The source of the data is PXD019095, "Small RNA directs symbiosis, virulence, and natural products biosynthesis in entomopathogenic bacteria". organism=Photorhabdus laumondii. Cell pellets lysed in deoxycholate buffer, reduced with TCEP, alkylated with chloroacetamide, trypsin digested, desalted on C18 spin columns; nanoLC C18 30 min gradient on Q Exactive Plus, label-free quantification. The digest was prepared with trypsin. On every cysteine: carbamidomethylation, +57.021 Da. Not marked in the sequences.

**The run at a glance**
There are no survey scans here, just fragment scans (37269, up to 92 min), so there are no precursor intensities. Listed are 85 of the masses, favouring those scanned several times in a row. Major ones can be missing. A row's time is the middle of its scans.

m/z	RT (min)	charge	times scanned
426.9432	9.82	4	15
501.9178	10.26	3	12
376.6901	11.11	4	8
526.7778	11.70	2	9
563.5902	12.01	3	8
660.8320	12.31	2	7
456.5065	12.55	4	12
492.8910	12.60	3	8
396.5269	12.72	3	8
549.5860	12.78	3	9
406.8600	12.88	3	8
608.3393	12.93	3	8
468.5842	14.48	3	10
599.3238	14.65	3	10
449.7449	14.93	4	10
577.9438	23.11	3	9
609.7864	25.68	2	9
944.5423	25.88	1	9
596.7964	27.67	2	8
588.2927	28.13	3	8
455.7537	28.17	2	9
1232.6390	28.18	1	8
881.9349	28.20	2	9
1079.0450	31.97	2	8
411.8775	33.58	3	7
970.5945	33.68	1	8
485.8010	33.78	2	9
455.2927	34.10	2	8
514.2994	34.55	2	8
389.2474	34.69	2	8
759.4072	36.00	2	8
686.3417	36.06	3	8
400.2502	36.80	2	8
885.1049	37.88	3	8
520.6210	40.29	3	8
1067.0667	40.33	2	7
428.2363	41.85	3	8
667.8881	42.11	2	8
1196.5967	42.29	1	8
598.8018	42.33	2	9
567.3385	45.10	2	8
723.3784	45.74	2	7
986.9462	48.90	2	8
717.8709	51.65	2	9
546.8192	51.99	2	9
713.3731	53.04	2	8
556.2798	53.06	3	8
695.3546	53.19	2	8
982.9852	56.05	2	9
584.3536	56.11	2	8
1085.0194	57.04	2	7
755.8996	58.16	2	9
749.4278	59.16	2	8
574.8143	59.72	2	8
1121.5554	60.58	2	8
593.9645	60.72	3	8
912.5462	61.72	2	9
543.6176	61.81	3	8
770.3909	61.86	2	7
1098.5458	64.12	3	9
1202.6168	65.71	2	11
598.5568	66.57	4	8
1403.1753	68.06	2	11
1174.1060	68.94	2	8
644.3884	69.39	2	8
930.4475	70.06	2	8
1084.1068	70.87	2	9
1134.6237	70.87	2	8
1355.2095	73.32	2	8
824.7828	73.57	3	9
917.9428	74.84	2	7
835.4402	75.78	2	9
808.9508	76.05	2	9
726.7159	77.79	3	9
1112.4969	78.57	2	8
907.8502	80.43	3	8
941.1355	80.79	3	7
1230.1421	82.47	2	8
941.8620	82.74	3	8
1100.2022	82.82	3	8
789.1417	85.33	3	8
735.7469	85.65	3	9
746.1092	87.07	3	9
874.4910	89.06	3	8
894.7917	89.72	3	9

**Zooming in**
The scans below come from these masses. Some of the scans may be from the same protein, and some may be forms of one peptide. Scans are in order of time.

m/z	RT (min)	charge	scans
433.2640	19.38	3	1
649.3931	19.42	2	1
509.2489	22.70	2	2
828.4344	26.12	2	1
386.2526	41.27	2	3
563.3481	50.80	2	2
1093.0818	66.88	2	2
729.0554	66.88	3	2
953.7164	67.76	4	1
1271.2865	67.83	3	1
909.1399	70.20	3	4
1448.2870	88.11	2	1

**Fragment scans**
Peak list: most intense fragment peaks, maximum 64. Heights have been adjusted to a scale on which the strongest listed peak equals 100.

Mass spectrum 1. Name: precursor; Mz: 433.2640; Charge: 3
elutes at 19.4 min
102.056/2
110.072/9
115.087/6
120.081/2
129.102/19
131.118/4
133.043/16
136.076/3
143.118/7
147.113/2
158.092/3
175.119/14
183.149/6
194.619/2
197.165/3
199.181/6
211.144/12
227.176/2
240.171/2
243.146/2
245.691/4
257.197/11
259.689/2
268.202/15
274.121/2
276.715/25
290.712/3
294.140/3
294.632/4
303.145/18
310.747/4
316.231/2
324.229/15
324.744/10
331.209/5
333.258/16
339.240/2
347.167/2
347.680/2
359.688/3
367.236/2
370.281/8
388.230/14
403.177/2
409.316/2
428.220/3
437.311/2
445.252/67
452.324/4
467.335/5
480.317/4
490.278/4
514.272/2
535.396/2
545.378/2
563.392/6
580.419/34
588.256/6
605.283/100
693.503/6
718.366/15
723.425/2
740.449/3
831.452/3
Match: KKPLLICGGGVR
Assignment confidence: 0.99
Ions assigned:
175.119  y1
331.209  y3
388.230  y4
194.619  y4++
445.252  y5
605.283  y6
303.145  y6++
718.366  y7
359.688  y7++
831.452  y8
257.197  b2
129.102  b2++
467.335  b4
580.419  b5
290.712  b5++
693.503  b6
158.092  y1-NH3
588.256  y6-NH3
294.632  y6-NH3++
240.171  b2-NH3
563.392  b5-NH3
183.149  int(PL-CO)
199.181  int(LL-CO)
211.144  int(PL)
227.176  int(LL)
274.121  int(IC)
324.229  int(PLL)
339.240  int(KPL)
437.311  int(PLLI)
452.324  int(KPLL)
133.043  Imm-C(cam)

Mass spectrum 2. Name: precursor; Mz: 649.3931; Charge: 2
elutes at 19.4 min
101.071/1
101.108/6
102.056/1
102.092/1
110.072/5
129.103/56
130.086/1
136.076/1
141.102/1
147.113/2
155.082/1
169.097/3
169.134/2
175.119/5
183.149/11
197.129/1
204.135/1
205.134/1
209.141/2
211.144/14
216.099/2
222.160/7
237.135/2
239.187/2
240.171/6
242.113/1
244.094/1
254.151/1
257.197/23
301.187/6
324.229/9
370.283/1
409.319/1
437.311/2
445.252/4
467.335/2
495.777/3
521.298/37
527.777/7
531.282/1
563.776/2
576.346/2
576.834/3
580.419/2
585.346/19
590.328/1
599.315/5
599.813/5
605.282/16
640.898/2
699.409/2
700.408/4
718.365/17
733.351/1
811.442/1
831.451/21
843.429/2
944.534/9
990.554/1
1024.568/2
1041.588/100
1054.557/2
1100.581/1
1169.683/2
The same neutral mass as scan 1, at another charge and at about the same time. Shared peaks include that scan's b2, b4, b5, y1, y5, y6, y7 and y8.
Match: KKPLLICGGGVR
Assignment confidence: 0.99
Ions assigned:
175.119  y1
445.252  y5
605.282  y6
718.365  y7
831.451  y8
944.534  y9
1041.588  y10
521.298  y10++
1169.683  y11
585.346  y11++
257.197  b2
467.335  b4
580.419  b5
576.834  y11-NH3++
239.187  b2-H2O
240.171  b2-NH3
101.108  a1
183.149  int(PL-CO)
211.144  int(PL)
324.229  int(PLL)
437.311  int(PLLI)

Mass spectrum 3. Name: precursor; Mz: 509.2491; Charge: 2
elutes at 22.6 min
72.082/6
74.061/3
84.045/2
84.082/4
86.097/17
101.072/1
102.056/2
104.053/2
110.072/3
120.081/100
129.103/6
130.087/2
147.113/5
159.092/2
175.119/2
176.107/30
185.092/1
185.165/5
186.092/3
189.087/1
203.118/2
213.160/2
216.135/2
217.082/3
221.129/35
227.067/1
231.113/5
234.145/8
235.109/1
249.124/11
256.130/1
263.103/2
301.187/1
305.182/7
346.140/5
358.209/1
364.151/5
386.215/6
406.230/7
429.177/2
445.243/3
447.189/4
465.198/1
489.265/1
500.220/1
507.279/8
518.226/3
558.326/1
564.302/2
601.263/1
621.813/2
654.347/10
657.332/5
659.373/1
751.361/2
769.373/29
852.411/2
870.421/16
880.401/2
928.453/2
Match: FTDFTTASK
Assignment confidence: 0.99
Ions assigned:
147.113  y1
234.145  y2
305.182  y3
406.230  y4
507.279  y5
654.347  y6
769.373  y7
870.421  y8
249.124  b2
364.151  b3
129.103  y1-H2O
130.087  y1-NH3
216.135  y2-H2O
489.265  y5-H2O
751.361  y7-H2O
852.411  y8-H2O
231.113  b2-H2O
346.140  b3-H2O
221.129  a2
189.087  int(TD-CO)
217.082  int(TD)
235.109  int(DF-CO)
263.103  int(DF)
465.198  int(TDFT)
74.061  Imm-T
84.082  Imm-K-NH3
120.081  Imm-F

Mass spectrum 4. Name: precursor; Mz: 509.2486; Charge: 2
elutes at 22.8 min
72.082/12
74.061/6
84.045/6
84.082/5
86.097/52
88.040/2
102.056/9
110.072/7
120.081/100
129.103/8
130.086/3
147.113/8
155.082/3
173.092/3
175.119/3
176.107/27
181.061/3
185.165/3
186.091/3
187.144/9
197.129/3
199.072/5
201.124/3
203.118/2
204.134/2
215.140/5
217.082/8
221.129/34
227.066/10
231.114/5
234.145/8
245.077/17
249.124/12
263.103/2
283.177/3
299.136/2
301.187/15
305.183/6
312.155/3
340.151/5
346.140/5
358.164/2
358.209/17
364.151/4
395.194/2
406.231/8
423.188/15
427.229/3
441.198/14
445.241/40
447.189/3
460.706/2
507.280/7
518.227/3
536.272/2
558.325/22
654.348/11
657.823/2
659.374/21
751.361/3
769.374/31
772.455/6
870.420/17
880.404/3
The same precursor as scan 3 and at about the same time. Shared peaks include that scan's y1, y2, y3, y4, y5, y6, y7 and y8.
Match: FTDFTTASK
Assignment confidence: 0.99
Ions assigned:
147.113  y1
234.145  y2
305.183  y3
406.231  y4
507.280  y5
654.348  y6
769.374  y7
870.420  y8
249.124  b2
364.151  b3
129.103  y1-H2O
130.086  y1-NH3
751.361  y7-H2O
231.114  b2-H2O
346.140  b3-H2O
221.129  a2
74.061  Imm-T
84.082  Imm-K-NH3
88.040  Imm-D
120.081  Imm-F

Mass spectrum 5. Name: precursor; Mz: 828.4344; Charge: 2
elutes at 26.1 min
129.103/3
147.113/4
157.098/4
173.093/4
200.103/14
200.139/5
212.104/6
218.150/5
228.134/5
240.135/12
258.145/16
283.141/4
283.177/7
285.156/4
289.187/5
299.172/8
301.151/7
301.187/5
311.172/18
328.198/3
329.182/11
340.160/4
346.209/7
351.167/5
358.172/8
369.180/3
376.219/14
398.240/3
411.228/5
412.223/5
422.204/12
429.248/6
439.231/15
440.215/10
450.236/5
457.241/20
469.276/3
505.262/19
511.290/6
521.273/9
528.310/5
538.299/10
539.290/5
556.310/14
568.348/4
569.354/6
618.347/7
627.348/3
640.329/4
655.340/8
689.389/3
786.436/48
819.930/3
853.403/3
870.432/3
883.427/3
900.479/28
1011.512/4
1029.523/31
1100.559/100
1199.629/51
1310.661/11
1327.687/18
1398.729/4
Match: VGTAQVAENPAIESAAK
Assignment confidence: 0.99
Ions assigned:
147.113  y1
218.150  y2
289.187  y3
376.219  y4
505.262  y5
618.347  y6
689.389  y7
786.436  y8
900.479  y9
1029.523  y10
1100.559  y11
1199.629  y12
1327.687  y13
1398.729  y14
157.098  b2
258.145  b3
329.182  b4
457.241  b5
556.310  b6
627.348  b7
870.432  b9
200.139  y2-H2O
1011.512  y10-H2O
1310.661  y13-NH3
655.340  y13-H2O++
240.135  b3-H2O
311.172  b4-H2O
439.231  b5-H2O
440.215  b5-NH3
538.299  b6-H2O
853.403  b9-NH3
129.103  a2
301.187  a4
429.248  a5
528.310  a6
173.093  int(TA)
200.103  int(AQ)
212.104  int(NP)
228.134  int(QV)
283.141  int(NPA)
299.172  int(AQV)
301.151  int(TAQ)
358.172  int(GTAQ)
411.228  int(PAIE)

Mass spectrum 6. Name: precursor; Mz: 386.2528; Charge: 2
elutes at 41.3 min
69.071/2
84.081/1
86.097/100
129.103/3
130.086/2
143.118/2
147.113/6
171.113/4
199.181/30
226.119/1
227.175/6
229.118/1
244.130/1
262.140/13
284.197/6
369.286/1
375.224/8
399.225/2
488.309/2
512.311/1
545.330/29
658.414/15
Match: ILGLLDK
Assignment confidence: 0.99
Ions assigned:
147.113  y1
262.140  y2
375.224  y3
488.309  y4
545.330  y5
658.414  y6
227.175  b2
284.197  b3
129.103  y1-H2O
130.086  y1-NH3
244.130  y2-H2O
199.181  a2
143.118  int(LG-CO)
171.113  int(LG)
229.118  int(LD)
399.225  int(GLLD)
84.081  Imm-K-NH3
86.097  Imm-L/I

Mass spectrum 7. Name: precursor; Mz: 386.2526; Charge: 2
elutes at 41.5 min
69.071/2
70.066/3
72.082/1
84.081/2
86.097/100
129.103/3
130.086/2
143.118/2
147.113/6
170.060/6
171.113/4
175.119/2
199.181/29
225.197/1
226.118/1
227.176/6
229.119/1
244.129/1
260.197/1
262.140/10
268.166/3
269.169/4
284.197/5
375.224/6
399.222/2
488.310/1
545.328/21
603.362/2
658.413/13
The same precursor as scan 6 and at about the same time. Recurring here: scan 6's b2, b3, y1, y2, y3, y4, y5 and y6.
Match: ILGLLDK
Assignment confidence: 0.99
Ions assigned:
147.113  y1
262.140  y2
375.224  y3
488.310  y4
545.328  y5
658.413  y6
227.176  b2
284.197  b3
129.103  y1-H2O
130.086  y1-NH3
244.129  y2-H2O
199.181  a2
143.118  int(LG-CO)
171.113  int(LG)
229.119  int(LD)
399.222  int(GLLD)
84.081  Imm-K-NH3
86.097  Imm-L/I

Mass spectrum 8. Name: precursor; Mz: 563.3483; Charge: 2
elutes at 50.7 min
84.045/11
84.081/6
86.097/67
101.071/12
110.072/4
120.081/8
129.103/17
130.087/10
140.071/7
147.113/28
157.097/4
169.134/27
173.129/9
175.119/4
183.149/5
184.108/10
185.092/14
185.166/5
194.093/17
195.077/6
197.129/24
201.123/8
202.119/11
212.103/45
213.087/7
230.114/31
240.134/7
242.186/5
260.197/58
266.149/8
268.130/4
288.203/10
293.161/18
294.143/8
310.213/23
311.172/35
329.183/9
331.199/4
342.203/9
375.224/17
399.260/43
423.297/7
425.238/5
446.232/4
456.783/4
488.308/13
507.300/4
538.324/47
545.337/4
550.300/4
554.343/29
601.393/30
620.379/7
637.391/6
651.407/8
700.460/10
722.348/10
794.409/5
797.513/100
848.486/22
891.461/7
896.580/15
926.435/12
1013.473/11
Match: QTVPVLIDIK
Assignment confidence: 0.99
Ions assigned:
147.113  y1
260.197  y2
375.224  y3
488.308  y4
601.393  y5
700.460  y6
797.513  y7
399.260  y7++
896.580  y8
230.114  b2
329.183  b3
129.103  y1-H2O
130.087  y1-NH3
242.186  y2-H2O
212.103  b2-H2O
213.087  b2-NH3
311.172  b3-H2O
620.379  b6-H2O
848.486  b8-H2O
101.071  a1
202.119  a2
554.343  precursor-H2O++
169.134  int(VP-CO)
173.129  int(TV-CO)
197.129  int(VP)
201.123  int(TV)
310.213  int(PVL)
342.203  int(LID)
423.297  int(PVLI)
538.324  int(PVLID)
651.407  int(PVLIDI)
84.045  Imm-Q-NH3
84.081  Imm-K-NH3
86.097  Imm-L/I

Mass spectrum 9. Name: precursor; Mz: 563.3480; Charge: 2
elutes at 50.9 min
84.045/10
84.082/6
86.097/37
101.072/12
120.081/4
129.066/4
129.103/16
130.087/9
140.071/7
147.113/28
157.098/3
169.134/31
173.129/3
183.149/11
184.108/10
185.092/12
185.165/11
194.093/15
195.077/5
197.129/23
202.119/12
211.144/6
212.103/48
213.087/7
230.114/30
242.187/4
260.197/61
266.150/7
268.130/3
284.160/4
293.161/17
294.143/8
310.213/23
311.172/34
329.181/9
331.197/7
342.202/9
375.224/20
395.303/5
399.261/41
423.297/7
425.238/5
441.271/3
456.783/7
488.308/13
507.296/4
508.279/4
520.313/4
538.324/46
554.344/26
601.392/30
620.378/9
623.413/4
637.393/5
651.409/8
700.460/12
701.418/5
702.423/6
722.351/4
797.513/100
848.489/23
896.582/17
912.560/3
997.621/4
The same precursor as scan 8 and at about the same time. The peaks in common include that scan's y2, y3, y4, y5, y6, y7, y7++ and y8.
Match: QTVPVLIDIK
Assignment confidence: 0.99
Ions assigned:
147.113  y1
260.197  y2
375.224  y3
488.308  y4
601.392  y5
700.460  y6
797.513  y7
399.261  y7++
896.582  y8
997.621  y9
230.114  b2
329.181  b3
129.103  y1-H2O
130.087  y1-NH3
242.187  y2-H2O
212.103  b2-H2O
213.087  b2-NH3
311.172  b3-H2O
507.296  b5-H2O
508.279  b5-NH3
620.378  b6-H2O
848.489  b8-H2O
101.072  a1
202.119  a2
554.344  precursor-H2O++
169.134  int(VP-CO)
197.129  int(VP)
310.213  int(PVL)
342.202  int(LID)
423.297  int(PVLI)
441.271  int(VLID)
538.324  int(PVLID)
651.409  int(PVLIDI)
84.045  Imm-Q-NH3
84.082  Imm-K-NH3
86.097  Imm-L/I

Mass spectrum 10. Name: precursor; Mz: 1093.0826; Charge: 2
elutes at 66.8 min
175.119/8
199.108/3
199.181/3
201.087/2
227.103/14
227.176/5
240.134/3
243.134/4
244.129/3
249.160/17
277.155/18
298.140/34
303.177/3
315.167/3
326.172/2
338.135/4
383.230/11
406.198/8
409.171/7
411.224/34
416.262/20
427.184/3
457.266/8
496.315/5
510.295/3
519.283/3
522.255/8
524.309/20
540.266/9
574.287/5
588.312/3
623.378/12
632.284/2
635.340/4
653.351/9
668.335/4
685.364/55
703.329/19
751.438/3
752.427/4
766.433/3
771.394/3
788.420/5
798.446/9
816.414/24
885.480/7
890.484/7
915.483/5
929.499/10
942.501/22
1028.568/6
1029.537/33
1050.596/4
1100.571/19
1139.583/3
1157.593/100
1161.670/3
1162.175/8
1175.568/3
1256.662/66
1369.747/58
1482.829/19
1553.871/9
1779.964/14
Match: YLEPEAIIVGASGSLPGDLQR
Assignment confidence: 0.99
Ions assigned:
175.119  y1
303.177  y2
416.262  y3
588.312  y5
685.364  y6
798.446  y7
885.480  y8
942.501  y9
1029.537  y10
1100.571  y11
1157.593  y12
1256.662  y13
1369.747  y14
1482.829  y15
1553.871  y16
1779.964  y18
890.484  y18++
277.155  b2
406.198  b3
703.329  b6
816.414  b7
929.499  b8
1028.568  b9
668.335  y6-NH3
1139.583  y12-H2O
249.160  a2
788.420  a7
199.108  int(EP-CO)
199.181  int(II-CO)
201.087  int(EA)
227.103  int(EP)
227.176  int(II)
243.134  int(LE)
298.140  int(PEA)
315.167  int(VGAS)
411.224  int(PEAI)
427.184  int(EPEA)
524.309  int(PEAII)
623.378  int(PEAIIV)

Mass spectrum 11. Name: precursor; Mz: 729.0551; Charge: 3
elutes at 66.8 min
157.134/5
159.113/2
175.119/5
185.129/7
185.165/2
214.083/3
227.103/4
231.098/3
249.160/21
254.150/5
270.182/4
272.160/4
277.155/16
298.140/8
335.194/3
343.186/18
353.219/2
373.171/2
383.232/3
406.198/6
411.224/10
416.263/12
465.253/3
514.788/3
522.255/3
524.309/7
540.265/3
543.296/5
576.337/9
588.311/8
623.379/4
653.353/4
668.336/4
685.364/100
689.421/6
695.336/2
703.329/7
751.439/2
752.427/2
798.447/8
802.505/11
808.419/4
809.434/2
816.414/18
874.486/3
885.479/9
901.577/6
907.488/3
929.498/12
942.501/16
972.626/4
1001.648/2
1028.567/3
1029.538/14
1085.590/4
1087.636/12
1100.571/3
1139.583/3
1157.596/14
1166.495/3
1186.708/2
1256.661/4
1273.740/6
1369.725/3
Same neutral mass as scan 10, in a different charge state and at about the same time. Shared peaks include that scan's y6, y7, y8, y9, y10, y11, y12 and y13.
Match: YLEPEAIIVGASGSLPGDLQR
Assignment confidence: 0.99
Ions assigned:
175.119  y1
416.263  y3
588.311  y5
685.364  y6
343.186  y6++
798.447  y7
885.479  y8
942.501  y9
1029.538  y10
1100.571  y11
1157.596  y12
1256.661  y13
277.155  b2
406.198  b3
703.329  b6
816.414  b7
929.498  b8
1028.567  b9
1085.590  b10
668.336  y6-NH3
1139.583  y12-H2O
249.160  a2
227.103  int(EP)
270.182  int(IVG)
298.140  int(PEA)
411.224  int(PEAI)
524.309  int(PEAII)
623.379  int(PEAIIV)
Likely also present: IASVDAVLLGAITSK/2 at m/z 729.43, with b2 185.129, b3 272.160, y3 335.194, y6 576.337, y7 689.421, y8 802.505, y9 901.577, y11 1087.636, y12 1186.708, y13 1273.740

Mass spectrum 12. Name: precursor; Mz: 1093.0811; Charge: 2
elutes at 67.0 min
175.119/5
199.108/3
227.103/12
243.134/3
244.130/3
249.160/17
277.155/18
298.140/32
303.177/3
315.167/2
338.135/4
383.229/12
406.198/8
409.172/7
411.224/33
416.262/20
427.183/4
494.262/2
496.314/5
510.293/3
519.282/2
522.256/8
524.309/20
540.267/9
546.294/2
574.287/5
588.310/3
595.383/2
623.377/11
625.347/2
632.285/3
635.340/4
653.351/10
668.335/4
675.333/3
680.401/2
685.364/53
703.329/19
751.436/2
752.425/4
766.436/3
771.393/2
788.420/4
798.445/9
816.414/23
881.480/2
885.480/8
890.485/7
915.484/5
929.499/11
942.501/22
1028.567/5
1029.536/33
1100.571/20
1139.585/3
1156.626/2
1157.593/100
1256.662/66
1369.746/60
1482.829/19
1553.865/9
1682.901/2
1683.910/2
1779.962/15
The same precursor as scan 10 and at about the same time. Shared peaks include scan 10's y11, y12, y13, y14, y15, y16, y18 and y18++.
Match: YLEPEAIIVGASGSLPGDLQR
Assignment confidence: 0.99
Ions assigned:
175.119  y1
303.177  y2
416.262  y3
588.310  y5
685.364  y6
798.445  y7
885.480  y8
942.501  y9
1029.536  y10
1100.571  y11
1157.593  y12
1256.662  y13
1369.746  y14
1482.829  y15
1553.865  y16
1682.901  y17
1779.962  y18
890.485  y18++
277.155  b2
406.198  b3
703.329  b6
816.414  b7
929.499  b8
1028.567  b9
1156.626  b11
668.335  y6-NH3
1139.585  y12-H2O
881.480  y18-H2O++
249.160  a2
675.333  a6
788.420  a7
199.108  int(EP-CO)
227.103  int(EP)
243.134  int(LE)
298.140  int(PEA)
315.167  int(VGAS)
411.224  int(PEAI)
427.183  int(EPEA)
524.309  int(PEAII)
623.377  int(PEAIIV)
1683.910  y17 isotope

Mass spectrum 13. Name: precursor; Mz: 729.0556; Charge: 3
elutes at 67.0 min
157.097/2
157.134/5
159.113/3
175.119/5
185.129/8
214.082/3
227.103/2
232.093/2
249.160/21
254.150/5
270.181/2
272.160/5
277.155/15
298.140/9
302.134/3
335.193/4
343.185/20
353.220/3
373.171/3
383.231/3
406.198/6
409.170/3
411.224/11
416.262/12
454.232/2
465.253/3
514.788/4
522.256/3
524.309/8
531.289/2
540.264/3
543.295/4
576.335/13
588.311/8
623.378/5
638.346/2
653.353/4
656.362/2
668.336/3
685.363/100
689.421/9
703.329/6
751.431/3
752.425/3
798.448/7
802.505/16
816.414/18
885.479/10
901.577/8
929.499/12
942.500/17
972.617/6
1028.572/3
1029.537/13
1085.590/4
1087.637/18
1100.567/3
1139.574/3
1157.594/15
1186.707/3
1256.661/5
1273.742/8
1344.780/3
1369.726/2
Same precursor as scan 11 and at about the same time. The peaks in common include scan 11's y6++, y7, y8, y9, y10, y11, y12 and y13.
Match: YLEPEAIIVGASGSLPGDLQR
Assignment confidence: 0.99
Ions assigned:
175.119  y1
416.262  y3
531.289  y4
588.311  y5
685.363  y6
343.185  y6++
798.448  y7
885.479  y8
942.500  y9
1029.537  y10
1100.567  y11
1157.594  y12
1256.661  y13
277.155  b2
406.198  b3
703.329  b6
816.414  b7
929.499  b8
1028.572  b9
1085.590  b10
668.336  y6-NH3
1139.574  y12-H2O
249.160  a2
157.097  int(VG)
214.082  int(SGS-H2O)
227.103  int(EP)
232.093  int(SGS)
270.181  int(IVG)
298.140  int(PEA)
411.224  int(PEAI)
524.309  int(PEAII)
623.378  int(PEAIIV)
Likely also present: IASVDAVLLGAITSK/2 at m/z 729.43, with b2 185.129, b3 272.160, y3 335.193, y6 576.335, b7 656.362, y7 689.421, y8 802.505, y9 901.577, y10 972.617, y11 1087.637, y12 1186.707, y13 1273.742, y14 1344.780

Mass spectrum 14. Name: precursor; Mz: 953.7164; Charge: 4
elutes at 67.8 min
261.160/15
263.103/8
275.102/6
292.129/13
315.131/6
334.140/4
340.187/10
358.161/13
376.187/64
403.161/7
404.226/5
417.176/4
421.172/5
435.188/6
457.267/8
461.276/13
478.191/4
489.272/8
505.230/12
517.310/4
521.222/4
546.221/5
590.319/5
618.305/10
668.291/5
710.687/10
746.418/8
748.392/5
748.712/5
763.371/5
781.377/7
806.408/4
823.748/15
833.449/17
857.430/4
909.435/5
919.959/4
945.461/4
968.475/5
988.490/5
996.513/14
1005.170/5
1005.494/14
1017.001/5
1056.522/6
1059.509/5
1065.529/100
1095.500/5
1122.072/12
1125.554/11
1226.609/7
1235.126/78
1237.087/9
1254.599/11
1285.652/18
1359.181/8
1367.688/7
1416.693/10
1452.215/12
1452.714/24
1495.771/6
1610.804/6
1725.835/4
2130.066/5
Match: LFDIEYQADFTPEIPGHLDDKLEEYSQTLQTR
Assignment confidence: 0.99
Ions assigned:
404.226  y3
517.310  y4
746.418  y6
833.449  y7
996.513  y8
1125.554  y9
1254.599  y10
1367.688  y11
1495.771  y12
748.392  y12++
1610.804  y13
1725.835  y14
919.959  y15++
988.490  y16++
1017.001  y17++
2130.066  y18
1065.529  y18++
710.687  y18+++
1122.072  y19++
1235.126  y21++
823.748  y21+++
1285.652  y22++
857.430  y22+++
1359.181  y23++
1416.693  y24++
1452.215  y25++
968.475  y25+++
261.160  b2
376.187  b3
489.272  b4
781.377  b6
909.435  b7
1095.500  b9
1056.522  y18-H2O++
1226.609  y21-NH3++
763.371  b6-H2O
461.276  a4
263.103  int(FD)
292.129  int(YQ)
315.131  int(QAD)
334.140  int(ADF)
340.187  int(PEI)
358.161  int(DIE)
403.161  int(EYQ-H2O)
421.172  int(EYQ)
435.188  int(ADFT)
478.191  int(YQAD)
505.230  int(FDIE)
521.222  int(DIEY)
1452.714  y25++ isotope

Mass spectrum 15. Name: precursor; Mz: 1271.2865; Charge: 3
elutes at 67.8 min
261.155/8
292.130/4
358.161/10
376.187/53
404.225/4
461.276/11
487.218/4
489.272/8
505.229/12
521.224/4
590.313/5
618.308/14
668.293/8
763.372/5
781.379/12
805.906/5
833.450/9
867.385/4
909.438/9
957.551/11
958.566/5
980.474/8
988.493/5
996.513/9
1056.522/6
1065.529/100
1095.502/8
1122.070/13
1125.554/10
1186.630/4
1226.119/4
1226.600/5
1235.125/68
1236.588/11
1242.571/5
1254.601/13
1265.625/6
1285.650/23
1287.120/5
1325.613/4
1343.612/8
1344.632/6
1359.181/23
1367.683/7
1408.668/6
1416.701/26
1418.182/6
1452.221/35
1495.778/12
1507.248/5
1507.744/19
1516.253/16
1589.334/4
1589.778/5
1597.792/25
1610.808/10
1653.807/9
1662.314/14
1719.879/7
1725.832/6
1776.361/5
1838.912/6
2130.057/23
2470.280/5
The same neutral mass as scan 14, at another charge and at about the same time. Shared peaks include that scan's y18, y18++, y19++, y21++, y22++, y23++, y24++ and y25++.
Match: LFDIEYQADFTPEIPGHLDDKLEEYSQTLQTR
Assignment confidence: 0.99
Ions assigned:
404.225  y3
833.450  y7
996.513  y8
1125.554  y9
1254.601  y10
1367.683  y11
1495.778  y12
1610.808  y13
805.906  y13++
1725.832  y14
1838.912  y15
988.493  y16++
2130.057  y18
1065.529  y18++
1122.070  y19++
1235.125  y21++
1285.650  y22++
1359.181  y23++
1416.701  y24++
1452.221  y25++
1516.253  y26++
1776.361  y30++
376.187  b3
489.272  b4
618.308  b5
781.379  b6
909.438  b7
980.474  b8
1095.502  b9
1242.571  b10
1343.612  b11
1408.668  b24++
1236.588  y10-H2O
1056.522  y18-H2O++
1226.119  y21-H2O++
1226.600  y21-NH3++
1507.248  y26-H2O++
1507.744  y26-NH3++
763.372  b6-H2O
1325.613  b11-H2O
461.276  a4
590.313  a5
1265.625  precursor-NH3+++
292.130  int(YQ)
358.161  int(DIE)
505.229  int(FDIE)
521.224  int(DIEY)
1344.632  b11 isotope

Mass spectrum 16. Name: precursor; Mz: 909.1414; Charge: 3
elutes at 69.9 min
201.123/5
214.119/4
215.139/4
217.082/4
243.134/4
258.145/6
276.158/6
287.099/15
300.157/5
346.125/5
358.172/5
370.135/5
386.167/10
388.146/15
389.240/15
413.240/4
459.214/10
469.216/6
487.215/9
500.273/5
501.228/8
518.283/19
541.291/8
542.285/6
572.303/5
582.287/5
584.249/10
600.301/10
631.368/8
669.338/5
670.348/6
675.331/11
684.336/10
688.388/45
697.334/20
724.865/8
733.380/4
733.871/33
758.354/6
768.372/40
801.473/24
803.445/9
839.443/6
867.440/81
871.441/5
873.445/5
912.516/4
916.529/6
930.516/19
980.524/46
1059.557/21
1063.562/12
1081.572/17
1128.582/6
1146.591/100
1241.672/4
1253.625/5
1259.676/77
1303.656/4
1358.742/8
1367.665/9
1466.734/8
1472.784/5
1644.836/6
Match: no confident match

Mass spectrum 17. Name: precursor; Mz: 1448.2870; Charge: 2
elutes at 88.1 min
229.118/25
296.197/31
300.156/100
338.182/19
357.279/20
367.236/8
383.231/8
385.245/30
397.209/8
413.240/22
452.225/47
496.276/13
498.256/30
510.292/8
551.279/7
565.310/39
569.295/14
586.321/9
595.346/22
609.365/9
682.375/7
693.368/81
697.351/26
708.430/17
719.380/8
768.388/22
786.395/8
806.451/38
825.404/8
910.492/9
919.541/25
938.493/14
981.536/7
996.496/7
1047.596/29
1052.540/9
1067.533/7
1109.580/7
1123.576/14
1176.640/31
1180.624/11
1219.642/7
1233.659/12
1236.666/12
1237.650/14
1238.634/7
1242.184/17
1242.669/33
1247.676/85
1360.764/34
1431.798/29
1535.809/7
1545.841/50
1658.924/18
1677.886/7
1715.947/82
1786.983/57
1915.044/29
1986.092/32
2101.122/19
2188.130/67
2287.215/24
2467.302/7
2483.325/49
Match: LDAIPVVSDAQAGLNAIAEQLIQLNYR
Assignment confidence: 0.99
Ions assigned:
338.182  y2
452.225  y3
565.310  y4
693.368  y5
806.451  y6
919.541  y7
1047.596  y8
1176.640  y9
1247.676  y10
1360.764  y11
1431.798  y12
1545.841  y13
1658.924  y14
1715.947  y15
1786.983  y16
1915.044  y17
1986.092  y18
2101.122  y19
2188.130  y20
2287.215  y21
2483.325  y23
229.118  b2
300.156  b3
413.240  b4
510.292  b5
609.365  b6
708.430  b7
910.492  b9
981.536  b10
1109.580  b11
1180.624  b12
1237.650  b13
1535.809  b16
1233.659  y23-NH3++
1219.642  b13-H2O
385.245  a4
296.197  int(PVV)
383.231  int(PVVS)
397.209  int(DAIP)
498.256  int(PVVSD)
569.295  int(PVVSDA)
1238.634  b13 isotope

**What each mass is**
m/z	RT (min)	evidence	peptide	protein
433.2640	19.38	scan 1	KKPLLICGGGVR	iolD
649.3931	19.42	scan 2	KKPLLICGGGVR	iolD
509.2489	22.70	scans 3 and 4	FTDFTTASK	iolD
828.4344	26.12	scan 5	VGTAQVAENPAIESAAK	iolD
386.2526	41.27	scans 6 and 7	ILGLLDK	iolD
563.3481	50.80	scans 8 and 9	QTVPVLIDIK	iolD
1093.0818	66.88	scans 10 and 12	YLEPEAIIVGASGSLPGDLQR	iolD
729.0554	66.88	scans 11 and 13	YLEPEAIIVGASGSLPGDLQR	iolD
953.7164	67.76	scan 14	LFDIEYQADFTPEIPGHLDDKLEEYSQTLQTR	iolD
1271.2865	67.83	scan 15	LFDIEYQADFTPEIPGHLDDKLEEYSQTLQTR	iolD
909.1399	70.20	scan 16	no label	-
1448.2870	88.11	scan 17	LDAIPVVSDAQAGLNAIAEQLIQLNYR	iolD

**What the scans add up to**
- Scans 1, 2, 3, 4, 5, 6, 7, 8, 9, 10, 11, 12, 13, 14, 15 and 17: 8 peptides of 3D-(3,5/4)-trihydroxycyclohexane-1,2-dione acylhydrolase (Decyclizing) (iolD, A0A6L9JGZ5). These scans cover residues 235-246, 311-319, 342-368, 389-420, 426-453, 595-604 and 620-636 of its 649 residues.